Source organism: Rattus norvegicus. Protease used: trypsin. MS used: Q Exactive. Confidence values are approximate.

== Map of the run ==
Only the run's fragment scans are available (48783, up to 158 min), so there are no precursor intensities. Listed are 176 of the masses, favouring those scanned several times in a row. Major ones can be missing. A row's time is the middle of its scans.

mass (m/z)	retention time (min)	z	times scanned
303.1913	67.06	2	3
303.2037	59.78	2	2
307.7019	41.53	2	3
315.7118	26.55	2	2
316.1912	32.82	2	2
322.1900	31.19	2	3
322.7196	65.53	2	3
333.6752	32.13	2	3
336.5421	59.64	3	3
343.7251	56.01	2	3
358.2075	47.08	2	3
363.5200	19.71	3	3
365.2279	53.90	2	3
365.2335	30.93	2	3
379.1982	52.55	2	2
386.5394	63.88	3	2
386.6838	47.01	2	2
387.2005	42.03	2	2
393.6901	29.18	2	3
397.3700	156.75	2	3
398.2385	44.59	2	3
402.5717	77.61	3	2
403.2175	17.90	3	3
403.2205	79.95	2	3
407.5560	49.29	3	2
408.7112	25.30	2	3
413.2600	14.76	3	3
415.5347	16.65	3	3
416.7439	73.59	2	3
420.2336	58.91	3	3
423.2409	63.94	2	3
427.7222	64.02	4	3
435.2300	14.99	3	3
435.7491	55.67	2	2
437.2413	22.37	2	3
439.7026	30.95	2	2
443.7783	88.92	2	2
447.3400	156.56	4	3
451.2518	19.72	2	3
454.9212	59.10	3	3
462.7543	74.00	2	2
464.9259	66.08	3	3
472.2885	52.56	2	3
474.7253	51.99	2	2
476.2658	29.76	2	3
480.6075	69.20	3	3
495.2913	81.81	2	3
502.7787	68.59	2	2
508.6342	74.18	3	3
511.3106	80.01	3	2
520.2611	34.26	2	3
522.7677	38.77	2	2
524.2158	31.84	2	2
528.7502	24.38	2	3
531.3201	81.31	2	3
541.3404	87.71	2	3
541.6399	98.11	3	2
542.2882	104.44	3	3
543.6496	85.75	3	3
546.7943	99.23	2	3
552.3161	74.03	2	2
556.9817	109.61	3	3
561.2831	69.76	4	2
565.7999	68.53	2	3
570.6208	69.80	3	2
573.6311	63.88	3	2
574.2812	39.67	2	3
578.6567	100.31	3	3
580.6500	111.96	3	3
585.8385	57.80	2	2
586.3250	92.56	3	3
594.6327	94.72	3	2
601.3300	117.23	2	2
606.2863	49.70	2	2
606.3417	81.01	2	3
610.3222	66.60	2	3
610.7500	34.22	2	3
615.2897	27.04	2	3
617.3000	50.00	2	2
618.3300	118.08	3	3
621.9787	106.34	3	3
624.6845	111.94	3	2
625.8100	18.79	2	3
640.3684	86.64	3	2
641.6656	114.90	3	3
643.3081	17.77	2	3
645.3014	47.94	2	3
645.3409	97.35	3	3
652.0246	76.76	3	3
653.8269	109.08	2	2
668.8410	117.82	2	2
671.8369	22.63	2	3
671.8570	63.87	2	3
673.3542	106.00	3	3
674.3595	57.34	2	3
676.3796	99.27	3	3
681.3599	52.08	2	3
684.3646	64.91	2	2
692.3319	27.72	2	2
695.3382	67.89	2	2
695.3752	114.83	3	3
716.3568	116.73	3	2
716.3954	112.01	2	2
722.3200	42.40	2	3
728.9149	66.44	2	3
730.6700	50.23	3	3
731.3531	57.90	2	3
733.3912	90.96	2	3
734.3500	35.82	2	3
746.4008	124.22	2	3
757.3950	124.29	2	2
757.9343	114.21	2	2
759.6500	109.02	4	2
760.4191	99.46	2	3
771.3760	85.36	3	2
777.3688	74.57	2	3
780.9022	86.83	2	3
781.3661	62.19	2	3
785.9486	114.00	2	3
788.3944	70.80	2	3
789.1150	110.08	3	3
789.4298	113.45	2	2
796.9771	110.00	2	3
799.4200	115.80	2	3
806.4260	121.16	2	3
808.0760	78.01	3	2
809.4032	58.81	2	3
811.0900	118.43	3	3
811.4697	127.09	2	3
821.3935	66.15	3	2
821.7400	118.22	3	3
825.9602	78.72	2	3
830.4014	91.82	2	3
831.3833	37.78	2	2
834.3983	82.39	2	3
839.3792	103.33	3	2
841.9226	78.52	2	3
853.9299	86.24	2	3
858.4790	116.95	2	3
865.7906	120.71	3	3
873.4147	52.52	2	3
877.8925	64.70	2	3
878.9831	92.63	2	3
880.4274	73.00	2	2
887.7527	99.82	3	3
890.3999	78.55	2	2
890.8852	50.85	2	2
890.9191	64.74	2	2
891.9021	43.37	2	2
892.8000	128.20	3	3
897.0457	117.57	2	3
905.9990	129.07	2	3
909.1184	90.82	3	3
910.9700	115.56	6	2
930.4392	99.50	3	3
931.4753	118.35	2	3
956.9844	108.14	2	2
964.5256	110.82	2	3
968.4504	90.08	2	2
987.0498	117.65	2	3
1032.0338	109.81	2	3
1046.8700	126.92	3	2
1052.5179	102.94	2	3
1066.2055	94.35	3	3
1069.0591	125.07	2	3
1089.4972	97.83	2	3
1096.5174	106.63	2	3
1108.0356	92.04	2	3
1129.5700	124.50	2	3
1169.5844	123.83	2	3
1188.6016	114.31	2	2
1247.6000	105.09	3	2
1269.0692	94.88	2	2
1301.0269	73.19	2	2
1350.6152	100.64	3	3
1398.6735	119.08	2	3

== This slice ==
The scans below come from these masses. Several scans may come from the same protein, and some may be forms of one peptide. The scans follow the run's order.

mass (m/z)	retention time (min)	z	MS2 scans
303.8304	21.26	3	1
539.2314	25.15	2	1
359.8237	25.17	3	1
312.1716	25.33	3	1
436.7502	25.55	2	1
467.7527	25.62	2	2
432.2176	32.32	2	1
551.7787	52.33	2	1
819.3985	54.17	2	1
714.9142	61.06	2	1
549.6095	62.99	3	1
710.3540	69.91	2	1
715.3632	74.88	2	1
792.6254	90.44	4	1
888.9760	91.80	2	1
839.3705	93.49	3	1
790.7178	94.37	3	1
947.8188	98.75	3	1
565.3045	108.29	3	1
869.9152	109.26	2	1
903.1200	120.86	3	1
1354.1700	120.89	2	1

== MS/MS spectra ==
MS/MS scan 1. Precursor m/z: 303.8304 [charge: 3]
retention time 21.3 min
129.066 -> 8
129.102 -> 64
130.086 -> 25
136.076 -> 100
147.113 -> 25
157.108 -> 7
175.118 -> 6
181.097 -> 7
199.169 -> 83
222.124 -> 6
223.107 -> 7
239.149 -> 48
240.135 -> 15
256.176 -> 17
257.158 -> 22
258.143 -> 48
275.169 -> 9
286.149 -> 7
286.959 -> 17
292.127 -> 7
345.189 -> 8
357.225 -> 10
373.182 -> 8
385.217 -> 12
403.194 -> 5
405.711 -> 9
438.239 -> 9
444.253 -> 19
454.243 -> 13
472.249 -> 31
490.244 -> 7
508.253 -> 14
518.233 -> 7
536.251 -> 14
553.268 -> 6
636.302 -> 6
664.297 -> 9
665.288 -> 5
Top hit: VRESYQK
Estimated probability: 99%
Alternatives: none in contention
Source protein: proton-translocating NAD(P)(+) transhydrogenase (Nnt, A0A8I6A0P0)
Identified fragments:
129.066 -> 8 "unknown"
129.102 -> 64 "y1-18"
130.086 -> 25 "y1-17"
136.076 -> 100 "imm Y"
147.113 -> 25 "y1"
157.108 -> 7 "unknown"
175.118 -> 6 "unknown"
181.097 -> 7 "unknown"
199.169 -> 83 "unknown"
222.124 -> 6 "unknown"
223.107 -> 7 "unknown"
239.149 -> 48 "b2-17"
240.135 -> 15 "unknown"
256.176 -> 17 "b2"
257.158 -> 22 "y2-18"
258.143 -> 48 "y2-17"
275.169 -> 9 "y2"
286.149 -> 7 "int. RE"
286.959 -> 17 "unknown"
292.127 -> 7 "int. YQ"
345.189 -> 8 "unknown"
357.225 -> 10 "a3"
373.182 -> 8 "b6-18^2"
385.217 -> 12 "b3"
403.194 -> 5 "unknown"
405.711 -> 9 "y6^2"
438.239 -> 9 "y3"
444.253 -> 19 "a4"
454.243 -> 13 "b4-18"
472.249 -> 31 "b4"
490.244 -> 7 "unknown"
508.253 -> 14 "unknown"
518.233 -> 7 "unknown"
536.251 -> 14 "unknown"
553.268 -> 6 "unknown"
636.302 -> 6 "y5-18"
664.297 -> 9 "unknown"
665.288 -> 5 "unknown"

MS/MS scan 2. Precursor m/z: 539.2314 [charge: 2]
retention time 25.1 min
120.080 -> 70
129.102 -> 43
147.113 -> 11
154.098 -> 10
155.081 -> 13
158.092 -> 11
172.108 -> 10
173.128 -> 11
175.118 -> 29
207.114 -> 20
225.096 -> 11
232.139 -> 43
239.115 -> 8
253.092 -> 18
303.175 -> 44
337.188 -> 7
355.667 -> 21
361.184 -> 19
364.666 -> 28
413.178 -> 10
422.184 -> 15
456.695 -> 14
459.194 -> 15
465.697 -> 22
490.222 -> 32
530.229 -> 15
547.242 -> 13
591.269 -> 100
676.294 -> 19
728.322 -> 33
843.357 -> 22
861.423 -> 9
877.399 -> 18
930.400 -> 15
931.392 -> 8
Top hit: FSDHTEEGR
Estimated probability: 99%
Alternatives: none in contention
Source protein: Flavin-containing monooxygenase 3 (Fmo3, Q9EQ76)
Identified fragments:
120.080 -> 70 "imm F"
129.102 -> 43 "unknown"
147.113 -> 11 "unknown"
154.098 -> 10 "unknown"
155.081 -> 13 "unknown"
158.092 -> 11 "y1-17"
172.108 -> 10 "unknown"
173.128 -> 11 "unknown"
175.118 -> 29 "y1"
207.114 -> 20 "a2"
225.096 -> 11 "int. DH-28"
232.139 -> 43 "y2"
239.115 -> 8 "int. HT"
253.092 -> 18 "int. DH"
303.175 -> 44 "unknown"
337.188 -> 7 "unknown"
355.667 -> 21 "y6-18^2"
361.184 -> 19 "y3"
364.666 -> 28 "y6^2"
413.178 -> 10 "y7-18^2"
422.184 -> 15 "y7^2"
456.695 -> 14 "y8-18^2"
459.194 -> 15 "unknown"
465.697 -> 22 "y8^2"
490.222 -> 32 "y4"
530.229 -> 15 "precursor-18^2"
547.242 -> 13 "unknown"
591.269 -> 100 "y5"
676.294 -> 19 "unknown"
728.322 -> 33 "y6"
843.357 -> 22 "y7"
861.423 -> 9 "unknown"
877.399 -> 18 "unknown"
930.400 -> 15 "y8"
931.392 -> 8 "unknown"

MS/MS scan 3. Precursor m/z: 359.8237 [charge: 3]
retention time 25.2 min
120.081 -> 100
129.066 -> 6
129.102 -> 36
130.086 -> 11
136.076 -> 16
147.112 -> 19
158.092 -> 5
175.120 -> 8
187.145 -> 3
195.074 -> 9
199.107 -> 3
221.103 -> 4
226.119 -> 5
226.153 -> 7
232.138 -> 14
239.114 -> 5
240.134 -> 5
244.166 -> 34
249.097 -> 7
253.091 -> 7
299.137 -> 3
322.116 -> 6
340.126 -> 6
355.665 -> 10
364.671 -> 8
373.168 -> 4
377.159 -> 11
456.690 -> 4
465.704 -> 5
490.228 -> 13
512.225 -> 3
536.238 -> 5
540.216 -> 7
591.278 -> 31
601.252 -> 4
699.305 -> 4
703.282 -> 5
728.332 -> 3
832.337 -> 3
Same neutral mass as scan 2, in a different charge state and at about the same time. The peaks in common include that scan's y1, y2, y4, y5, y6, y6^2 and y8^2.
Top hit: FSDHTEEGR
Estimated probability: 99%
Alternatives: none in contention
Source protein: Flavin-containing monooxygenase 3 (Fmo3, Q9EQ76)
Identified fragments:
120.081 -> 100 "imm F"
129.066 -> 6 "unknown"
129.102 -> 36 "unknown"
130.086 -> 11 "unknown"
136.076 -> 16 "unknown"
147.112 -> 19 "unknown"
158.092 -> 5 "y1-17"
175.120 -> 8 "y1"
187.145 -> 3 "unknown"
195.074 -> 9 "unknown"
199.107 -> 3 "unknown"
221.103 -> 4 "int. HT-18"
226.119 -> 5 "unknown"
226.153 -> 7 "unknown"
232.138 -> 14 "y2"
239.114 -> 5 "int. HT"
240.134 -> 5 "unknown"
244.166 -> 34 "unknown"
249.097 -> 7 "unknown"
253.091 -> 7 "unknown"
299.137 -> 3 "unknown"
322.116 -> 6 "int. SDH-18"
340.126 -> 6 "int. SDH"
355.665 -> 10 "y6-18^2"
364.671 -> 8 "y6^2"
373.168 -> 4 "unknown"
377.159 -> 11 "unknown"
456.690 -> 4 "y8-18^2"
465.704 -> 5 "y8^2"
490.228 -> 13 "y4"
512.225 -> 3 "unknown"
536.238 -> 5 "unknown"
540.216 -> 7 "unknown"
591.278 -> 31 "y5"
601.252 -> 4 "unknown"
699.305 -> 4 "unknown"
703.282 -> 5 "unknown"
728.332 -> 3 "y6"
832.337 -> 3 "unknown"

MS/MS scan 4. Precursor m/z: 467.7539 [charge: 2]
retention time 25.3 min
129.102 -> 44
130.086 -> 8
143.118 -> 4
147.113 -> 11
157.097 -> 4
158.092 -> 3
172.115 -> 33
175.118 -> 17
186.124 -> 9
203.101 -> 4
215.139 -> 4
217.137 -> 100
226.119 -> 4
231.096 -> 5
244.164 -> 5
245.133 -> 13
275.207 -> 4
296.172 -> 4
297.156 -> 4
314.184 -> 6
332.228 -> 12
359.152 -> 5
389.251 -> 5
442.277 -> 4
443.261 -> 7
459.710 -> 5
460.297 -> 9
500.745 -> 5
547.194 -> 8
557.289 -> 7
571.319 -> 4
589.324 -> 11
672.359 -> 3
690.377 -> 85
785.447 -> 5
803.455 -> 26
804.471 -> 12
Top hit: MLTEQGKK
Estimated probability: 99%
Alternatives: none in contention
Source protein: proton-translocating NAD(P)(+) transhydrogenase (Nnt, A0A8I6A0P0)
Identified fragments:
129.102 -> 44 "y1-18"
130.086 -> 8 "y1-17"
143.118 -> 4 "unknown"
147.113 -> 11 "y1"
157.097 -> 4 "unknown"
158.092 -> 3 "unknown"
172.115 -> 33 "unknown"
175.118 -> 17 "unknown"
186.124 -> 9 "int. GK"
203.101 -> 4 "int. TE-28"
215.139 -> 4 "int. LT"
217.137 -> 100 "a2"
226.119 -> 4 "unknown"
231.096 -> 5 "int. TE"
244.164 -> 5 "unknown"
245.133 -> 13 "b2"
275.207 -> 4 "y2"
296.172 -> 4 "unknown"
297.156 -> 4 "unknown"
314.184 -> 6 "int. QGK"
332.228 -> 12 "y3"
359.152 -> 5 "unknown"
389.251 -> 5 "unknown"
442.277 -> 4 "y4-18"
443.261 -> 7 "y4-17"
459.710 -> 5 "unknown"
460.297 -> 9 "unknown"
500.745 -> 5 "unknown"
547.194 -> 8 "unknown"
557.289 -> 7 "unknown"
571.319 -> 4 "y5-18"
589.324 -> 11 "y5"
672.359 -> 3 "y6-18"
690.377 -> 85 "y6"
785.447 -> 5 "y7-18"
803.455 -> 26 "y7"
804.471 -> 12 "unknown"

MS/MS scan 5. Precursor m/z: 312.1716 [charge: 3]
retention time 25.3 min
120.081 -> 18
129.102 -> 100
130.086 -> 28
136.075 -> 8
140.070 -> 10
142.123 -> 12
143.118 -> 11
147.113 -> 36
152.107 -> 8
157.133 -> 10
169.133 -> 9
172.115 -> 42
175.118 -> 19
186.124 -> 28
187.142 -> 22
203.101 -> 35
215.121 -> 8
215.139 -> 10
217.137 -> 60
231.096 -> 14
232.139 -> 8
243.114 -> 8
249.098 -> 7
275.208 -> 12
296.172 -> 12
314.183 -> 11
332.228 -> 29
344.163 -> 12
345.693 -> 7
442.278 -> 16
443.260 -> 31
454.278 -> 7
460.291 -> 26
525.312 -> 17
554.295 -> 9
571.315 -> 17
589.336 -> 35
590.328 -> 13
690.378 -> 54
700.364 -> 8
Same neutral mass as scan 4, at another charge and at about the same time. Shared peaks include that scan's y1, y2, y3, y5 and y6.
Top hit: MLTEQGKK
Estimated probability: 99%
Alternatives: none in contention
Source protein: proton-translocating NAD(P)(+) transhydrogenase (Nnt, A0A8I6A0P0)
Identified fragments:
120.081 -> 18 "unknown"
129.102 -> 100 "y1-18"
130.086 -> 28 "y1-17"
136.075 -> 8 "unknown"
140.070 -> 10 "unknown"
142.123 -> 12 "unknown"
143.118 -> 11 "unknown"
147.113 -> 36 "y1"
152.107 -> 8 "unknown"
157.133 -> 10 "unknown"
169.133 -> 9 "unknown"
172.115 -> 42 "unknown"
175.118 -> 19 "unknown"
186.124 -> 28 "int. GK"
187.142 -> 22 "int. LT-28"
203.101 -> 35 "int. TE-28"
215.121 -> 8 "unknown"
215.139 -> 10 "int. LT"
217.137 -> 60 "a2"
231.096 -> 14 "int. TE"
232.139 -> 8 "unknown"
243.114 -> 8 "unknown"
249.098 -> 7 "unknown"
275.208 -> 12 "y2"
296.172 -> 12 "unknown"
314.183 -> 11 "int. QGK"
332.228 -> 29 "y3"
344.163 -> 12 "unknown"
345.693 -> 7 "y6^2"
442.278 -> 16 "y4-18"
443.260 -> 31 "y4-17"
454.278 -> 7 "unknown"
460.291 -> 26 "y4"
525.312 -> 17 "unknown"
554.295 -> 9 "unknown"
571.315 -> 17 "y5-18"
589.336 -> 35 "y5"
590.328 -> 13 "unknown"
690.378 -> 54 "y6"
700.364 -> 8 "unknown"

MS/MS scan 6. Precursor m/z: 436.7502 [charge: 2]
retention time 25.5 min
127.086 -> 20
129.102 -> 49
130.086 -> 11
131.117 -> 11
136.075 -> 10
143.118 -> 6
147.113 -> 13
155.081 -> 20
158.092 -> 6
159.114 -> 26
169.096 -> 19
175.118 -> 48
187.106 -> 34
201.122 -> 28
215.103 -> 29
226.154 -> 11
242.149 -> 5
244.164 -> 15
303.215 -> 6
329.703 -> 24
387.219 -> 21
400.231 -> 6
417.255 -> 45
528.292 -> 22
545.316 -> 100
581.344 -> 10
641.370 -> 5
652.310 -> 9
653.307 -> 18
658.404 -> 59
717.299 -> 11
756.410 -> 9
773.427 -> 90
Top hit: VDIQNKR
Estimated probability: 99%
Alternatives: none in contention
Source protein: Purine rich element binding protein A (Pura, A0A8I5YBE8)
Identified fragments:
127.086 -> 20 "unknown"
129.102 -> 49 "unknown"
130.086 -> 11 "unknown"
131.117 -> 11 "unknown"
136.075 -> 10 "unknown"
143.118 -> 6 "unknown"
147.113 -> 13 "unknown"
155.081 -> 20 "unknown"
158.092 -> 6 "y1-17"
159.114 -> 26 "unknown"
169.096 -> 19 "unknown"
175.118 -> 48 "y1"
187.106 -> 34 "a2"
201.122 -> 28 "unknown"
215.103 -> 29 "b2"
226.154 -> 11 "unknown"
242.149 -> 5 "int. IQ"
244.164 -> 15 "unknown"
303.215 -> 6 "y2"
329.703 -> 24 "y5^2"
387.219 -> 21 "y6^2"
400.231 -> 6 "y3-17"
417.255 -> 45 "y3"
528.292 -> 22 "y4-17"
545.316 -> 100 "y4"
581.344 -> 10 "unknown"
641.370 -> 5 "y5-17"
652.310 -> 9 "unknown"
653.307 -> 18 "unknown"
658.404 -> 59 "y5"
717.299 -> 11 "unknown"
756.410 -> 9 "y6-17"
773.427 -> 90 "y6"

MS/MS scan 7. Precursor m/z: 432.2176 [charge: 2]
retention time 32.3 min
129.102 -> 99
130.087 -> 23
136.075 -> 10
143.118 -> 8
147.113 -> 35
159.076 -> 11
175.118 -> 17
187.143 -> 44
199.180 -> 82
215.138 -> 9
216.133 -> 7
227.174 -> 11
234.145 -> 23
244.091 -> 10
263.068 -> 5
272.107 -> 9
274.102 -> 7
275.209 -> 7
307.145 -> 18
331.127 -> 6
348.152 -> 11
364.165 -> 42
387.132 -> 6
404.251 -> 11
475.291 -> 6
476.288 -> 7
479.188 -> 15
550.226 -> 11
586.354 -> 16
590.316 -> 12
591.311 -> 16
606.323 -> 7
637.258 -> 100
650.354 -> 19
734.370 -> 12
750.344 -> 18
Top hit: ILSDC[+57.0215]QK
Estimated probability: 95%
Alternatives: none in contention
Source protein: Frizzled-6 (Fzd6, A6HR66)
Identified fragments:
129.102 -> 99 "y1-18"
130.087 -> 23 "y1-17"
136.075 -> 10 "unknown"
143.118 -> 8 "unknown"
147.113 -> 35 "y1"
159.076 -> 11 "unknown"
175.118 -> 17 "unknown"
187.143 -> 44 "unknown"
199.180 -> 82 "a2"
215.138 -> 9 "unknown"
216.133 -> 7 "unknown"
227.174 -> 11 "b2"
234.145 -> 23 "unknown"
244.091 -> 10 "unknown"
263.068 -> 5 "unknown"
272.107 -> 9 "unknown"
274.102 -> 7 "unknown"
275.209 -> 7 "unknown"
307.145 -> 18 "unknown"
331.127 -> 6 "unknown"
348.152 -> 11 "unknown"
364.165 -> 42 "unknown"
387.132 -> 6 "unknown"
404.251 -> 11 "unknown"
475.291 -> 6 "unknown"
476.288 -> 7 "unknown"
479.188 -> 15 "unknown"
550.226 -> 11 "y4"
586.354 -> 16 "unknown"
590.316 -> 12 "unknown"
591.311 -> 16 "unknown"
606.323 -> 7 "unknown"
637.258 -> 100 "y5"
650.354 -> 19 "unknown"
734.370 -> 12 "unknown"
750.344 -> 18 "y6"

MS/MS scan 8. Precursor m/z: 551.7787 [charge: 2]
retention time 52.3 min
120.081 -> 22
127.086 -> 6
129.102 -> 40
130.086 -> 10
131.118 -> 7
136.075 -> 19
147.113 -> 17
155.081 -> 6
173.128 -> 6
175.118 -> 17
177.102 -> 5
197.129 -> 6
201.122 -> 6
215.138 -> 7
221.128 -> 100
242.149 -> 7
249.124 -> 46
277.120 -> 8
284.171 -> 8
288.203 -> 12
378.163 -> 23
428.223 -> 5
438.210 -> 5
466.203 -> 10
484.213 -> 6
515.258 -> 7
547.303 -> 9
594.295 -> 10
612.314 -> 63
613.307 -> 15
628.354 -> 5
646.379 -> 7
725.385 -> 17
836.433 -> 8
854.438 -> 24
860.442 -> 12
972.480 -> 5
Top hit: TFELPSSGHK
Estimated probability: 99%
Alternatives: none in contention
Source protein: Gasdermin domain containing 1 (Predicted), isoform CRA_a (Gsdmd, A6HS22)
Identified fragments:
120.081 -> 22 "imm F"
127.086 -> 6 "unknown"
129.102 -> 40 "y1-18"
130.086 -> 10 "y1-17"
131.118 -> 7 "unknown"
136.075 -> 19 "unknown"
147.113 -> 17 "y1"
155.081 -> 6 "unknown"
173.128 -> 6 "unknown"
175.118 -> 17 "unknown"
177.102 -> 5 "unknown"
197.129 -> 6 "unknown"
201.122 -> 6 "unknown"
215.138 -> 7 "unknown"
221.128 -> 100 "a2"
242.149 -> 7 "unknown"
249.124 -> 46 "b2"
277.120 -> 8 "int. FE"
284.171 -> 8 "y2"
288.203 -> 12 "unknown"
378.163 -> 23 "b3"
428.223 -> 5 "y4"
438.210 -> 5 "unknown"
466.203 -> 10 "int. PSSGH"
484.213 -> 6 "unknown"
515.258 -> 7 "y5"
547.303 -> 9 "unknown"
594.295 -> 10 "y6-18"
612.314 -> 63 "y6"
613.307 -> 15 "unknown"
628.354 -> 5 "unknown"
646.379 -> 7 "unknown"
725.385 -> 17 "y7"
836.433 -> 8 "y8-18"
854.438 -> 24 "y8"
860.442 -> 12 "unknown"
972.480 -> 5 "unknown"

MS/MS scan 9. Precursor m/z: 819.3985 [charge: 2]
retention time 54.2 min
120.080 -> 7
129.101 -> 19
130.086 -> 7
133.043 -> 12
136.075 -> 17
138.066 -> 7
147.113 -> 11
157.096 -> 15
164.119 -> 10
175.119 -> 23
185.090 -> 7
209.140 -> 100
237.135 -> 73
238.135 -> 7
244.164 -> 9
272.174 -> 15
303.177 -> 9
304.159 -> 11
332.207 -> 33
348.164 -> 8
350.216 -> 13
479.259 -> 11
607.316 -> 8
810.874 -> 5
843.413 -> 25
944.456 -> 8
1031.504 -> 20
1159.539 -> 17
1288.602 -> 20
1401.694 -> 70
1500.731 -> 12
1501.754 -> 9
Top hit: HVLEQSTPWQEQR
Estimated probability: 90%
Alternatives: none in contention
Source protein: Gasdermin domain containing 1 (Predicted), isoform CRA_a (Gsdmd, A6HS22)
Identified fragments:
120.080 -> 7 "unknown"
129.101 -> 19 "unknown"
130.086 -> 7 "unknown"
133.043 -> 12 "unknown"
136.075 -> 17 "unknown"
138.066 -> 7 "unknown"
147.113 -> 11 "unknown"
157.096 -> 15 "unknown"
164.119 -> 10 "unknown"
175.119 -> 23 "y1"
185.090 -> 7 "unknown"
209.140 -> 100 "a2"
237.135 -> 73 "b2"
238.135 -> 7 "unknown"
244.164 -> 9 "unknown"
272.174 -> 15 "unknown"
303.177 -> 9 "y2"
304.159 -> 11 "unknown"
332.207 -> 33 "b3-18"
348.164 -> 8 "unknown"
350.216 -> 13 "b3"
479.259 -> 11 "b4"
607.316 -> 8 "b5"
810.874 -> 5 "unknown"
843.413 -> 25 "y6"
944.456 -> 8 "y7"
1031.504 -> 20 "y8"
1159.539 -> 17 "y9"
1288.602 -> 20 "y10"
1401.694 -> 70 "y11"
1500.731 -> 12 "y12"
1501.754 -> 9 "unknown"

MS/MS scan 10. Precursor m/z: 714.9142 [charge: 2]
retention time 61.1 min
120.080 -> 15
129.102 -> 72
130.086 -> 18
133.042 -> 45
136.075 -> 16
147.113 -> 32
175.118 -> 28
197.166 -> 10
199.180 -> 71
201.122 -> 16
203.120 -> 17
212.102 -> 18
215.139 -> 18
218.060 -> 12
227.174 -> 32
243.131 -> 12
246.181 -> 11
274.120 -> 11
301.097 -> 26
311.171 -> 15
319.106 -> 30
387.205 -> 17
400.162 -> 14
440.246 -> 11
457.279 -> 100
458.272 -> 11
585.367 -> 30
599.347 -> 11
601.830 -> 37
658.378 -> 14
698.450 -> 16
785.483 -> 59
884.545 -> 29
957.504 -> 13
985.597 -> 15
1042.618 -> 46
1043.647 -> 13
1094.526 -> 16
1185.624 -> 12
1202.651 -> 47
Top hit: ILC[+57.0215]GTVSIKPNVK
Estimated probability: 99%
Alternatives: none in contention
Source protein: Flavin-containing monooxygenase 3 (Fmo3, Q9EQ76)
Identified fragments:
120.080 -> 15 "unknown"
129.102 -> 72 "y1-18"
130.086 -> 18 "y1-17"
133.042 -> 45 "imm C(cam)"
136.075 -> 16 "unknown"
147.113 -> 32 "y1"
175.118 -> 28 "unknown"
197.166 -> 10 "unknown"
199.180 -> 71 "a2"
201.122 -> 16 "int. TV"
203.120 -> 17 "unknown"
212.102 -> 18 "int. PN"
215.139 -> 18 "unknown"
218.060 -> 12 "int. C[+57.0215]G"
227.174 -> 32 "b2"
243.131 -> 12 "unknown"
246.181 -> 11 "y2"
274.120 -> 11 "int. LC[+57.0215]"
301.097 -> 26 "int. C[+57.0215]GT-18"
311.171 -> 15 "int. PNV"
319.106 -> 30 "int. C[+57.0215]GT"
387.205 -> 17 "b3"
400.162 -> 14 "unknown"
440.246 -> 11 "y4-17"
457.279 -> 100 "y4"
458.272 -> 11 "unknown"
585.367 -> 30 "y5"
599.347 -> 11 "unknown"
601.830 -> 37 "y11^2"
658.378 -> 14 "y12^2"
698.450 -> 16 "y6"
785.483 -> 59 "y7"
884.545 -> 29 "y8"
957.504 -> 13 "unknown"
985.597 -> 15 "y9"
1042.618 -> 46 "y10"
1043.647 -> 13 "unknown"
1094.526 -> 16 "unknown"
1185.624 -> 12 "y11-17"
1202.651 -> 47 "y11"

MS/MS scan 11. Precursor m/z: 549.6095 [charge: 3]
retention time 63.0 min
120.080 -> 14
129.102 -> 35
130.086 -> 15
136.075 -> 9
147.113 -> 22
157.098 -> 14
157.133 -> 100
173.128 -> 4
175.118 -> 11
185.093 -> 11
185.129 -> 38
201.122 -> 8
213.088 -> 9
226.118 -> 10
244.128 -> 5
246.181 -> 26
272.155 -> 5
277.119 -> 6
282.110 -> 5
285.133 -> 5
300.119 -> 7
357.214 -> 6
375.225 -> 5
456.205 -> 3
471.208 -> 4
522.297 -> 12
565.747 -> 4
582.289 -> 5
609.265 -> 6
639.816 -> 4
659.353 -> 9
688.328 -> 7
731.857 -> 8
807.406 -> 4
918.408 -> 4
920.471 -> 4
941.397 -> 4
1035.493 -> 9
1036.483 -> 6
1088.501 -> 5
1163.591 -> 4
Top hit: AISPDKDNFHFEVK
Estimated probability: 99%
Alternatives: none in contention
Source protein: proton-translocating NAD(P)(+) transhydrogenase (Nnt, A0A8I6A0P0)
Identified fragments:
120.080 -> 14 "imm F"
129.102 -> 35 "y1-18"
130.086 -> 15 "y1-17"
136.075 -> 9 "unknown"
147.113 -> 22 "y1"
157.098 -> 14 "int. SP-28"
157.133 -> 100 "a2"
173.128 -> 4 "int. IS-28"
175.118 -> 11 "unknown"
185.093 -> 11 "int. SP"
185.129 -> 38 "b2"
201.122 -> 8 "int. IS"
213.088 -> 9 "int. PD"
226.118 -> 10 "unknown"
244.128 -> 5 "int. DK"
246.181 -> 26 "y2"
272.155 -> 5 "b3"
277.119 -> 6 "int. FE"
282.110 -> 5 "int. SPD-18"
285.133 -> 5 "int. FH"
300.119 -> 7 "int. SPD"
357.214 -> 6 "y3-18"
375.225 -> 5 "y3"
456.205 -> 3 "unknown"
471.208 -> 4 "unknown"
522.297 -> 12 "y4"
565.747 -> 4 "unknown"
582.289 -> 5 "y9^2"
609.265 -> 6 "unknown"
639.816 -> 4 "y10^2"
659.353 -> 9 "y5"
688.328 -> 7 "y11^2"
731.857 -> 8 "y12^2"
807.406 -> 4 "unknown"
918.408 -> 4 "unknown"
920.471 -> 4 "y7"
941.397 -> 4 "unknown"
1035.493 -> 9 "y8"
1036.483 -> 6 "unknown"
1088.501 -> 5 "unknown"
1163.591 -> 4 "y9"

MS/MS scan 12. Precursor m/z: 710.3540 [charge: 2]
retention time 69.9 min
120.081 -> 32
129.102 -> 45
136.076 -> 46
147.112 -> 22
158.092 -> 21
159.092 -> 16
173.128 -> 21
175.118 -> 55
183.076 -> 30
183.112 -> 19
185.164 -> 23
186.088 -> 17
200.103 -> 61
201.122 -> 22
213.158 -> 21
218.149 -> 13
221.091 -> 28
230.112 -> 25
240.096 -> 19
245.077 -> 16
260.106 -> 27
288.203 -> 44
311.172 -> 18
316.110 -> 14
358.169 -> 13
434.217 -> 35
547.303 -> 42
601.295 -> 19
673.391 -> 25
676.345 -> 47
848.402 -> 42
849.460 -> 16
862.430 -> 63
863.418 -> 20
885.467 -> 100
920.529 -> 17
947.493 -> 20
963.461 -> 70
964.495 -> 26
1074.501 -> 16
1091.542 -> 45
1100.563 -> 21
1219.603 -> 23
Top hit: VTQQTWEIMQR
Estimated probability: 99%
Alternatives: none in contention
Source protein: Gasdermin domain containing 1 (Predicted), isoform CRA_a (Gsdmd, A6HS22)
Identified fragments:
120.081 -> 32 "unknown"
129.102 -> 45 "unknown"
136.076 -> 46 "unknown"
147.112 -> 22 "unknown"
158.092 -> 21 "y1-17"
159.092 -> 16 "imm W"
173.128 -> 21 "a2"
175.118 -> 55 "y1"
183.076 -> 30 "unknown"
183.112 -> 19 "b2-18"
185.164 -> 23 "unknown"
186.088 -> 17 "unknown"
200.103 -> 61 "unknown"
201.122 -> 22 "b2"
213.158 -> 21 "unknown"
218.149 -> 13 "unknown"
221.091 -> 28 "unknown"
230.112 -> 25 "int. TQ"
240.096 -> 19 "unknown"
245.077 -> 16 "unknown"
260.106 -> 27 "int. MQ"
288.203 -> 44 "unknown"
311.172 -> 18 "b3-18"
316.110 -> 14 "unknown"
358.169 -> 13 "unknown"
434.217 -> 35 "y3"
547.303 -> 42 "y4"
601.295 -> 19 "y9-18^2"
673.391 -> 25 "unknown"
676.345 -> 47 "y5"
848.402 -> 42 "unknown"
849.460 -> 16 "unknown"
862.430 -> 63 "y6"
863.418 -> 20 "unknown"
885.467 -> 100 "unknown"
920.529 -> 17 "unknown"
947.493 -> 20 "unknown"
963.461 -> 70 "y7"
964.495 -> 26 "unknown"
1074.501 -> 16 "y8-17"
1091.542 -> 45 "y8"
1100.563 -> 21 "unknown"
1219.603 -> 23 "y9"

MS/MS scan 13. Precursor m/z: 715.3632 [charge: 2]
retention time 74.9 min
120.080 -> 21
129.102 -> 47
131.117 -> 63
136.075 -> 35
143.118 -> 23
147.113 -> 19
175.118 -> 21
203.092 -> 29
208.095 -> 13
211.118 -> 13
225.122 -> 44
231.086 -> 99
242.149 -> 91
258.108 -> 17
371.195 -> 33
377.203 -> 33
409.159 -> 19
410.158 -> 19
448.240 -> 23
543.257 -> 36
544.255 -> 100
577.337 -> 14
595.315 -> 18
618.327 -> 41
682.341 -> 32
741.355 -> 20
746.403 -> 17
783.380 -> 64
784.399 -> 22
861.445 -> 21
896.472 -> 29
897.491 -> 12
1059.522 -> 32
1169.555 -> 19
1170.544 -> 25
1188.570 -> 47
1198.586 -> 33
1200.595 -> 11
Top hit: LQEYITSFATEK
Estimated probability: 99%
Alternatives: none in contention
Source protein: Flavin-containing monooxygenase 3 (Fmo3, Q9EQ76)
Identified fragments:
120.080 -> 21 "imm F"
129.102 -> 47 "y1-18"
131.117 -> 63 "unknown"
136.075 -> 35 "imm Y"
143.118 -> 23 "unknown"
147.113 -> 19 "y1"
175.118 -> 21 "unknown"
203.092 -> 29 "unknown"
208.095 -> 13 "unknown"
211.118 -> 13 "unknown"
225.122 -> 44 "b2-17"
231.086 -> 99 "unknown"
242.149 -> 91 "b2"
258.108 -> 17 "int. QE"
371.195 -> 33 "b3"
377.203 -> 33 "y3"
409.159 -> 19 "unknown"
410.158 -> 19 "unknown"
448.240 -> 23 "y4"
543.257 -> 36 "unknown"
544.255 -> 100 "unknown"
577.337 -> 14 "unknown"
595.315 -> 18 "y5"
618.327 -> 41 "unknown"
682.341 -> 32 "y6"
741.355 -> 20 "unknown"
746.403 -> 17 "unknown"
783.380 -> 64 "y7"
784.399 -> 22 "unknown"
861.445 -> 21 "unknown"
896.472 -> 29 "y8"
897.491 -> 12 "unknown"
1059.522 -> 32 "y9"
1169.555 -> 19 "unknown"
1170.544 -> 25 "unknown"
1188.570 -> 47 "y10"
1198.586 -> 33 "unknown"
1200.595 -> 11 "unknown"

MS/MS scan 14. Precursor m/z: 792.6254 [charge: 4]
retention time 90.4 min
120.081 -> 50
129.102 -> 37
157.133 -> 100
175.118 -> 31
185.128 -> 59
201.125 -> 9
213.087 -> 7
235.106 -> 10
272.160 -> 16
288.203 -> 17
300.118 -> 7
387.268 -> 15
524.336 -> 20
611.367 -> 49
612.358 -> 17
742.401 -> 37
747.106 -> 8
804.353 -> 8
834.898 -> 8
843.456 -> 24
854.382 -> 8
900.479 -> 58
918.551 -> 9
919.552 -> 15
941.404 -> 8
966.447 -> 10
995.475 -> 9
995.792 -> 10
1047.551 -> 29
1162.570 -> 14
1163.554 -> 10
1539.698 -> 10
Top hit: AISPDKDNFHFEVKDDFDFGTMSHVIR
Estimated probability: 99%
Alternatives: none in contention
Source protein: proton-translocating NAD(P)(+) transhydrogenase (Nnt, A0A8I6A0P0)
Identified fragments:
120.081 -> 50 "imm F"
129.102 -> 37 "unknown"
157.133 -> 100 "a2"
175.118 -> 31 "y1"
185.128 -> 59 "b2"
201.125 -> 9 "int. IS"
213.087 -> 7 "int. PD"
235.106 -> 10 "unknown"
272.160 -> 16 "b3"
288.203 -> 17 "y2"
300.118 -> 7 "int. SPD"
387.268 -> 15 "y3"
524.336 -> 20 "y4"
611.367 -> 49 "y5"
612.358 -> 17 "unknown"
742.401 -> 37 "y6"
747.106 -> 8 "unknown"
804.353 -> 8 "unknown"
834.898 -> 8 "unknown"
843.456 -> 24 "y7"
854.382 -> 8 "unknown"
900.479 -> 58 "y8"
918.551 -> 9 "unknown"
919.552 -> 15 "unknown"
941.404 -> 8 "unknown"
966.447 -> 10 "unknown"
995.475 -> 9 "unknown"
995.792 -> 10 "unknown"
1047.551 -> 29 "y9"
1162.570 -> 14 "y10"
1163.554 -> 10 "unknown"
1539.698 -> 10 "y13"

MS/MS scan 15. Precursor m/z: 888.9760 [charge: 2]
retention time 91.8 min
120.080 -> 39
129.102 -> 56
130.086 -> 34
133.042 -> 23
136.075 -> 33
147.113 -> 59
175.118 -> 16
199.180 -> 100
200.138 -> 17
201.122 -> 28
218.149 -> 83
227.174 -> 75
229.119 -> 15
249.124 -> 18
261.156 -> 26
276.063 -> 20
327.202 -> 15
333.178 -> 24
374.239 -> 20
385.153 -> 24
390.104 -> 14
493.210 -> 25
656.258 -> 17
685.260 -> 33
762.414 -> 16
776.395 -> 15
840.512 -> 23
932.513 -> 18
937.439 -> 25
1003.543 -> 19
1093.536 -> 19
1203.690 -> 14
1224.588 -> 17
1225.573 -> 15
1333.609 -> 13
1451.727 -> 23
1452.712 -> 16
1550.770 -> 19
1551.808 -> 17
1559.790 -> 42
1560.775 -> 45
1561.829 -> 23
Top hit: LIVNLMRPLAYC[+57.0215]DAK
Estimated probability: 99%
Alternatives: none in contention
Source protein: Annexin A6 (Anxa6, P48037)
Identified fragments:
120.080 -> 39 "unknown"
129.102 -> 56 "y1-18"
130.086 -> 34 "y1-17"
133.042 -> 23 "imm C(cam)"
136.075 -> 33 "imm Y"
147.113 -> 59 "y1"
175.118 -> 16 "unknown"
199.180 -> 100 "a2"
200.138 -> 17 "y2-18"
201.122 -> 28 "y2-17"
218.149 -> 83 "y2"
227.174 -> 75 "b2"
229.119 -> 15 "unknown"
249.124 -> 18 "unknown"
261.156 -> 26 "unknown"
276.063 -> 20 "int. C[+57.0215]D"
327.202 -> 15 "int. IVN"
333.178 -> 24 "y3"
374.239 -> 20 "unknown"
385.153 -> 24 "unknown"
390.104 -> 14 "unknown"
493.210 -> 25 "y4"
656.258 -> 17 "y5"
685.260 -> 33 "unknown"
762.414 -> 16 "unknown"
776.395 -> 15 "unknown"
840.512 -> 23 "b7"
932.513 -> 18 "unknown"
937.439 -> 25 "y8"
1003.543 -> 19 "unknown"
1093.536 -> 19 "y9"
1203.690 -> 14 "unknown"
1224.588 -> 17 "y10"
1225.573 -> 15 "unknown"
1333.609 -> 13 "unknown"
1451.727 -> 23 "y12"
1452.712 -> 16 "unknown"
1550.770 -> 19 "y13"
1551.808 -> 17 "unknown"
1559.790 -> 42 "b13"
1560.775 -> 45 "unknown"
1561.829 -> 23 "unknown"

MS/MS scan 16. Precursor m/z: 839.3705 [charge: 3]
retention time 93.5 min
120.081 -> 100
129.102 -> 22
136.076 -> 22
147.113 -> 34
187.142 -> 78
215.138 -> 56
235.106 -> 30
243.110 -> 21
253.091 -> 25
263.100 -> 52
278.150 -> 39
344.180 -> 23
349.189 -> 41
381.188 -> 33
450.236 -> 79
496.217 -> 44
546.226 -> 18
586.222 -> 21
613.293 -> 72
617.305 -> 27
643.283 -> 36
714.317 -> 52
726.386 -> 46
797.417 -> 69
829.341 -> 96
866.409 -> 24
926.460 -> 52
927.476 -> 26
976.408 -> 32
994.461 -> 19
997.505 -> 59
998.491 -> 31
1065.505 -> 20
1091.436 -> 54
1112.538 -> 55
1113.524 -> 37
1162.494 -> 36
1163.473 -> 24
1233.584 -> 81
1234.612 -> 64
Top hit: GSVHDFADFDANQDAEALYTAMK
Estimated probability: 99%
Alternatives: none in contention
Source protein: Annexin A6 (Anxa6, P48037)
Identified fragments:
120.081 -> 100 "imm F"
129.102 -> 22 "y1-18"
136.076 -> 22 "imm Y"
147.113 -> 34 "y1"
187.142 -> 78 "unknown"
215.138 -> 56 "unknown"
235.106 -> 30 "int. DF-28"
243.110 -> 21 "int. NQ"
253.091 -> 25 "int. HD"
263.100 -> 52 "int. DF"
278.150 -> 39 "y2"
344.180 -> 23 "unknown"
349.189 -> 41 "y3"
381.188 -> 33 "b4"
450.236 -> 79 "y4"
496.217 -> 44 "b5"
546.226 -> 18 "b10^2"
586.222 -> 21 "unknown"
613.293 -> 72 "y5"
617.305 -> 27 "unknown"
643.283 -> 36 "b6"
714.317 -> 52 "b7"
726.386 -> 46 "y6"
797.417 -> 69 "y7"
829.341 -> 96 "b8"
866.409 -> 24 "unknown"
926.460 -> 52 "y8"
927.476 -> 26 "unknown"
976.408 -> 32 "b9"
994.461 -> 19 "unknown"
997.505 -> 59 "y9"
998.491 -> 31 "unknown"
1065.505 -> 20 "unknown"
1091.436 -> 54 "b10"
1112.538 -> 55 "y10"
1113.524 -> 37 "unknown"
1162.494 -> 36 "b11"
1163.473 -> 24 "unknown"
1233.584 -> 81 "unknown"
1234.612 -> 64 "unknown"

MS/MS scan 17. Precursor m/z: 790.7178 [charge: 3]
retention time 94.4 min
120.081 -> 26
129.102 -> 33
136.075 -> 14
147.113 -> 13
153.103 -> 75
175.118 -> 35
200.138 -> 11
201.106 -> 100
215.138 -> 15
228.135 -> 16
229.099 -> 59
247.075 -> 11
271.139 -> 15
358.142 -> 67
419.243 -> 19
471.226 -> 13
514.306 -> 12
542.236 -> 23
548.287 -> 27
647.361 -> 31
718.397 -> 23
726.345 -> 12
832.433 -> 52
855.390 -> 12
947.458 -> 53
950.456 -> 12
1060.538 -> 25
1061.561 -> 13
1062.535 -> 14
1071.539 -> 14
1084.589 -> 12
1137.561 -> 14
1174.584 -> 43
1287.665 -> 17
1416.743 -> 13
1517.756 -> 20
Top hit: PMEISGTHTEINLDNAVEMIR
Estimated probability: 99%
Alternatives: none in contention
Source protein: proton-translocating NAD(P)(+) transhydrogenase (Nnt, A0A8I6A0P0)
Identified fragments:
120.081 -> 26 "unknown"
129.102 -> 33 "unknown"
136.075 -> 14 "unknown"
147.113 -> 13 "unknown"
153.103 -> 75 "unknown"
175.118 -> 35 "y1"
200.138 -> 11 "int. IN-28"
201.106 -> 100 "a2"
215.138 -> 15 "unknown"
228.135 -> 16 "int. IN"
229.099 -> 59 "b2"
247.075 -> 11 "unknown"
271.139 -> 15 "unknown"
358.142 -> 67 "b3"
419.243 -> 19 "y3"
471.226 -> 13 "b4"
514.306 -> 12 "unknown"
542.236 -> 23 "b10^2"
548.287 -> 27 "y4"
647.361 -> 31 "y5"
718.397 -> 23 "y6"
726.345 -> 12 "unknown"
832.433 -> 52 "y7"
855.390 -> 12 "unknown"
947.458 -> 53 "y8"
950.456 -> 12 "y17^2"
1060.538 -> 25 "y9"
1061.561 -> 13 "unknown"
1062.535 -> 14 "y19-18^2"
1071.539 -> 14 "y19^2"
1084.589 -> 12 "unknown"
1137.561 -> 14 "unknown"
1174.584 -> 43 "y10"
1287.665 -> 17 "y11"
1416.743 -> 13 "unknown"
1517.756 -> 20 "y13"

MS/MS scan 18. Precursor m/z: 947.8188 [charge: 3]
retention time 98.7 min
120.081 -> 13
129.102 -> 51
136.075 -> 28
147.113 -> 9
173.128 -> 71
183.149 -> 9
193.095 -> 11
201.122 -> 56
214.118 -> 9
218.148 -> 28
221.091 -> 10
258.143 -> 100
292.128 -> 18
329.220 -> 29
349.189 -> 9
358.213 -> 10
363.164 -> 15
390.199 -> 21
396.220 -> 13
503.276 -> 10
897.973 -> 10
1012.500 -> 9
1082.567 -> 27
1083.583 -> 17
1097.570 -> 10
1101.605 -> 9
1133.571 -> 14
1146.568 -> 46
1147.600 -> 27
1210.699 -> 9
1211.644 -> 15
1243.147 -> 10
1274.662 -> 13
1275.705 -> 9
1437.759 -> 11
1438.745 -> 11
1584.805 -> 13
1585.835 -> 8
Top hit: SLGVGYAAVDNPIFYKPNTAM[+15.9949]LLGDAK
Estimated probability: 99%
Alternatives: none in contention
Source protein: proton-translocating NAD(P)(+) transhydrogenase (Nnt, A0A8I6A0P0)
Identified fragments:
120.081 -> 13 "imm F"
129.102 -> 51 "y1-18"
136.075 -> 28 "imm Y"
147.113 -> 9 "y1"
173.128 -> 71 "a2"
183.149 -> 9 "unknown"
193.095 -> 11 "int. GY-28"
201.122 -> 56 "b2"
214.118 -> 9 "int. GVG"
218.148 -> 28 "y2"
221.091 -> 10 "int. GY"
258.143 -> 100 "b3"
292.128 -> 18 "int. GYA"
329.220 -> 29 "unknown"
349.189 -> 9 "unknown"
358.213 -> 10 "int. PIF"
363.164 -> 15 "int. GYAA"
390.199 -> 21 "y4"
396.220 -> 13 "b5-18"
503.276 -> 10 "y5"
897.973 -> 10 "y16^2"
1012.500 -> 9 "y18^2"
1082.567 -> 27 "unknown"
1083.583 -> 17 "unknown"
1097.570 -> 10 "y20^2"
1101.605 -> 9 "unknown"
1133.571 -> 14 "unknown"
1146.568 -> 46 "y11"
1147.600 -> 27 "unknown"
1210.699 -> 9 "unknown"
1211.644 -> 15 "unknown"
1243.147 -> 10 "y23^2"
1274.662 -> 13 "y12"
1275.705 -> 9 "unknown"
1437.759 -> 11 "y13"
1438.745 -> 11 "unknown"
1584.805 -> 13 "y14"
1585.835 -> 8 "unknown"

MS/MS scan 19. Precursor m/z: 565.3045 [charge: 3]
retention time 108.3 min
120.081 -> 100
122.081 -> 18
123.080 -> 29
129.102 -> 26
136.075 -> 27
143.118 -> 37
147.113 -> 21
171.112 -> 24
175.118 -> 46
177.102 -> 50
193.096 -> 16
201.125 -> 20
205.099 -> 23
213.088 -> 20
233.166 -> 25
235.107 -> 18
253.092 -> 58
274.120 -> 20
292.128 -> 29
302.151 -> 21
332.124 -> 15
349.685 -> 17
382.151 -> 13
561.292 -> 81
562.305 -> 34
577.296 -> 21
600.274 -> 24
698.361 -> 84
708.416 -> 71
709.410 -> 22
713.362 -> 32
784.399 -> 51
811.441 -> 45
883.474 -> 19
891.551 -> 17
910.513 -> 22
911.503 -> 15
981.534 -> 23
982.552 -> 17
Top hit: HDFSLLAVLHSIGER
Estimated probability: 99%
Alternatives: none in contention
Source protein: Gasdermin domain containing 1 (Predicted), isoform CRA_a (Gsdmd, A6HS22)
Identified fragments:
120.081 -> 100 "imm F"
122.081 -> 18 "unknown"
123.080 -> 29 "unknown"
129.102 -> 26 "unknown"
136.075 -> 27 "unknown"
143.118 -> 37 "int. AV-28"
147.113 -> 21 "unknown"
171.112 -> 24 "int. AV"
175.118 -> 46 "y1"
177.102 -> 50 "unknown"
193.096 -> 16 "unknown"
201.125 -> 20 "int. SL"
205.099 -> 23 "unknown"
213.088 -> 20 "unknown"
233.166 -> 25 "unknown"
235.107 -> 18 "int. FS"
253.092 -> 58 "b2"
274.120 -> 20 "unknown"
292.128 -> 29 "unknown"
302.151 -> 21 "unknown"
332.124 -> 15 "unknown"
349.685 -> 17 "y6^2"
382.151 -> 13 "b3-18"
561.292 -> 81 "y5"
562.305 -> 34 "unknown"
577.296 -> 21 "unknown"
600.274 -> 24 "b5"
698.361 -> 84 "y6"
708.416 -> 71 "unknown"
709.410 -> 22 "unknown"
713.362 -> 32 "b6"
784.399 -> 51 "b7"
811.441 -> 45 "y7"
883.474 -> 19 "b8"
891.551 -> 17 "unknown"
910.513 -> 22 "y8"
911.503 -> 15 "unknown"
981.534 -> 23 "y9"
982.552 -> 17 "unknown"

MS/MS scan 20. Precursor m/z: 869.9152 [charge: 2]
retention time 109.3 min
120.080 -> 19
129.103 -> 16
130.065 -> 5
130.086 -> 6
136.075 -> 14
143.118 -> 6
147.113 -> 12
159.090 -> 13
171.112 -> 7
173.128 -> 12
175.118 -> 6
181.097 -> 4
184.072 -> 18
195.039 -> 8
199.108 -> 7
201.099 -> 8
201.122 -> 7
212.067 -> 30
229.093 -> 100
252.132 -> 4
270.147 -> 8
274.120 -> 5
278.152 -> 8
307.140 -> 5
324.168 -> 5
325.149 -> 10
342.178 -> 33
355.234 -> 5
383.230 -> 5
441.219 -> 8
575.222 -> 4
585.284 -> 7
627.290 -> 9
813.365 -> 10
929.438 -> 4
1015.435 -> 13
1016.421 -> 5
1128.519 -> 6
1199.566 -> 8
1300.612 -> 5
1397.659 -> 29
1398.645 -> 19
Top hit: NNLPTAISDWWYMK
Estimated probability: 99%
Alternatives: none in contention
Source protein: Flavin-containing monooxygenase 3 (Fmo3, Q9EQ76)
Identified fragments:
120.080 -> 19 "unknown"
129.103 -> 16 "y1-18"
130.065 -> 5 "unknown"
130.086 -> 6 "y1-17"
136.075 -> 14 "imm Y"
143.118 -> 6 "unknown"
147.113 -> 12 "y1"
159.090 -> 13 "imm W"
171.112 -> 7 "int. PT-28"
173.128 -> 12 "int. IS-28"
175.118 -> 6 "unknown"
181.097 -> 4 "int. PT-18"
184.072 -> 18 "unknown"
195.039 -> 8 "unknown"
199.108 -> 7 "int. PT"
201.099 -> 8 "a2"
201.122 -> 7 "int. IS"
212.067 -> 30 "b2-17"
229.093 -> 100 "b2"
252.132 -> 4 "unknown"
270.147 -> 8 "int. PTA"
274.120 -> 5 "unknown"
278.152 -> 8 "y2"
307.140 -> 5 "unknown"
324.168 -> 5 "b3-18"
325.149 -> 10 "b3-17"
342.178 -> 33 "b3"
355.234 -> 5 "unknown"
383.230 -> 5 "int. LPTA"
441.219 -> 8 "y3"
575.222 -> 4 "int. SDWW"
585.284 -> 7 "int. PTAISD"
627.290 -> 9 "y4"
813.365 -> 10 "y5"
929.438 -> 4 "unknown"
1015.435 -> 13 "y7"
1016.421 -> 5 "unknown"
1128.519 -> 6 "y8"
1199.566 -> 8 "y9"
1300.612 -> 5 "y10"
1397.659 -> 29 "y11"
1398.645 -> 19 "unknown"

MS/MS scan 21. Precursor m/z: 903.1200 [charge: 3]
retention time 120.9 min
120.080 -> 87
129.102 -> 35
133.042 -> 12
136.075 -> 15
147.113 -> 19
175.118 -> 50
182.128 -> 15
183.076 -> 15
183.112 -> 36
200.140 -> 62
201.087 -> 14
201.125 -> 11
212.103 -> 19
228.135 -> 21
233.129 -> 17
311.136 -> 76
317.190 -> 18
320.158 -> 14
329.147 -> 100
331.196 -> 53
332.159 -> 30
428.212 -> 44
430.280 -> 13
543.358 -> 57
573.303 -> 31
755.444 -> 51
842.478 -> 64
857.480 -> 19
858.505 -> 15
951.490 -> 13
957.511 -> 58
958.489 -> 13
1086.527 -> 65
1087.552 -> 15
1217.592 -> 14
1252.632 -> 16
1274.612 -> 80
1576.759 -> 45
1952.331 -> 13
Top hit: EAQVPYALQTFAIGMEDSPDLLAAR with an M+1 precursor
Estimated probability: 98%
Alternatives: none in contention
Source protein: Asparagine synthetase [glutamine-hydrolyzing] (Asns, P49088)
Identified fragments:
120.080 -> 87 "imm F"
129.102 -> 35 "unknown"
133.042 -> 12 "unknown"
136.075 -> 15 "imm Y"
147.113 -> 19 "unknown"
175.118 -> 50 "y1"
182.128 -> 15 "unknown"
183.076 -> 15 "b2-18"
183.112 -> 36 "unknown"
200.140 -> 62 "int. QV-28"
201.087 -> 14 "b2"
201.125 -> 11 "unknown"
212.103 -> 19 "unknown"
228.135 -> 21 "int. QV"
233.129 -> 17 "unknown"
311.136 -> 76 "b3-18"
317.190 -> 18 "y3"
320.158 -> 14 "unknown"
329.147 -> 100 "b3"
331.196 -> 53 "unknown"
332.159 -> 30 "int. PYA"
428.212 -> 44 "b4"
430.280 -> 13 "y4"
543.358 -> 57 "y5"
573.303 -> 31 "int. PYALQ"
755.444 -> 51 "y7"
842.478 -> 64 "y8"
857.480 -> 19 "unknown"
858.505 -> 15 "unknown"
951.490 -> 13 "unknown"
957.511 -> 58 "y9"
958.489 -> 13 "unknown"
1086.527 -> 65 "y10"
1087.552 -> 15 "unknown"
1217.592 -> 14 "y11"
1252.632 -> 16 "unknown"
1274.612 -> 80 "y12"
1576.759 -> 45 "unknown"
1952.331 -> 13 "unknown"

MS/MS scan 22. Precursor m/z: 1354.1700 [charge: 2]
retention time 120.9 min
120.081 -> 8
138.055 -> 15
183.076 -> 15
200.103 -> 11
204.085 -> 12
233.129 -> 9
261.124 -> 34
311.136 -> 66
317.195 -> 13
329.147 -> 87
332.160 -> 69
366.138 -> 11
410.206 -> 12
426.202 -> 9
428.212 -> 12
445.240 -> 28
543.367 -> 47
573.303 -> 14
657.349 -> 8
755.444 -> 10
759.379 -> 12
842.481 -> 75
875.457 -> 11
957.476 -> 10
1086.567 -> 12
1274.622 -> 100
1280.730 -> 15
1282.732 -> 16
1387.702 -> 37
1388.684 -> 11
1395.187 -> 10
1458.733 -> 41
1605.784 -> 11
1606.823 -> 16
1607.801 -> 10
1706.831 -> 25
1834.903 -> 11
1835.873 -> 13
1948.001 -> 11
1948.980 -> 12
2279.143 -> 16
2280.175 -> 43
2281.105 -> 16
Top hit: EAQVPYALQTFAIGMEDSPDLLAAR with an M+1 precursor
Estimated probability: 98%
Alternatives: none in contention
Source protein: Asparagine synthetase [glutamine-hydrolyzing] (Asns, P49088)
Identified fragments:
120.081 -> 8 "imm F"
138.055 -> 15 "unknown"
183.076 -> 15 "b2-18"
200.103 -> 11 "int. AQ"
204.085 -> 12 "unknown"
233.129 -> 9 "int. PY-28"
261.124 -> 34 "int. PY"
311.136 -> 66 "b3-18"
317.195 -> 13 "y3"
329.147 -> 87 "b3"
332.160 -> 69 "int. PYA"
366.138 -> 11 "unknown"
410.206 -> 12 "b4-18"
426.202 -> 9 "unknown"
428.212 -> 12 "b4"
445.240 -> 28 "unknown"
543.367 -> 47 "y5"
573.303 -> 14 "int. PYALQ"
657.349 -> 8 "unknown"
755.444 -> 10 "y7"
759.379 -> 12 "b7"
842.481 -> 75 "y8"
875.457 -> 11 "unknown"
957.476 -> 10 "unknown"
1086.567 -> 12 "unknown"
1274.622 -> 100 "y12"
1280.730 -> 15 "unknown"
1282.732 -> 16 "unknown"
1387.702 -> 37 "y13"
1388.684 -> 11 "unknown"
1395.187 -> 10 "unknown"
1458.733 -> 41 "y14"
1605.784 -> 11 "y15"
1606.823 -> 16 "unknown"
1607.801 -> 10 "unknown"
1706.831 -> 25 "y16"
1834.903 -> 11 "y17"
1835.873 -> 13 "unknown"
1948.001 -> 11 "y18"
1948.980 -> 12 "unknown"
2279.143 -> 16 "y21"
2280.175 -> 43 "unknown"
2281.105 -> 16 "unknown"

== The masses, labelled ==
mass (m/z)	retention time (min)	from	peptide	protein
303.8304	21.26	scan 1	VRESYQK	Nnt
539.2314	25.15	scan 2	FSDHTEEGR	Fmo3
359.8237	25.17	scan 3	FSDHTEEGR	Fmo3
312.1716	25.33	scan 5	MLTEQGKK	Nnt
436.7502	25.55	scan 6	VDIQNKR	Pura
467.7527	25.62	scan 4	MLTEQGKK	Nnt
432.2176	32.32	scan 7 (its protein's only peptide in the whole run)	ILSDC[+57.0215]QK	Fzd6 (rests on one peptide)
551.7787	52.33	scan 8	TFELPSSGHK	Gsdmd
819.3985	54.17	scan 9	HVLEQSTPWQEQR	Gsdmd
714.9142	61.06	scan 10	ILC[+57.0215]GTVSIKPNVK	Fmo3
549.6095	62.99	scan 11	AISPDKDNFHFEVK	Nnt
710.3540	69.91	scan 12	VTQQTWEIMQR	Gsdmd
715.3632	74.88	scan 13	LQEYITSFATEK	Fmo3
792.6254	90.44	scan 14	AISPDKDNFHFEVKDDFDFGTMSHVIR	Nnt
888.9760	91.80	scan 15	LIVNLMRPLAYC[+57.0215]DAK	Anxa6
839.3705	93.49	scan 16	GSVHDFADFDANQDAEALYTAMK	Anxa6
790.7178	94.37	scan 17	PMEISGTHTEINLDNAVEMIR	Nnt
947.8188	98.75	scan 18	SLGVGYAAVDNPIFYKPNTAM[+15.9949]LLGDAK	Nnt
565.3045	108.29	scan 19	HDFSLLAVLHSIGER	Gsdmd
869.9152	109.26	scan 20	NNLPTAISDWWYMK	Fmo3
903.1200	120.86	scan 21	EAQVPYALQTFAIGMEDSPDLLAAR with an M+1 precursor	Asns
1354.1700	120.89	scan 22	EAQVPYALQTFAIGMEDSPDLLAAR with an M+1 precursor	Asns

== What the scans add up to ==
- Scans 1, 4, 5, 11, 14, 17 and 18: 6 peptides of proton-translocating NAD(P)(+) transhydrogenase (Nnt, A0A8I6A0P0). These scans cover residues 453-479, 957-977, 1005-1012, 1099-1125 and 1135-1141 of its 1141 residues.
- Scans 2, 3, 10, 13 and 20: 4 peptides of Flavin-containing monooxygenase 3 (Fmo3, Q9EQ76). These scans cover residues 43-51, 87-98, 245-258 and 292-304 of its 531 residues.
- Scans 8, 9, 12 and 19: 4 peptides of Gasdermin domain containing 1 (Predicted), isoform CRA_a (Gsdmd, A6HS22). These scans cover residues 126-136, 240-249, 257-271 and 411-423 of its 488 residues.
- Scans 15 and 16: 2 peptides of Annexin A6 (Anxa6, P48037). These scans cover residues 12-34 and 85-99 of its 673 residues.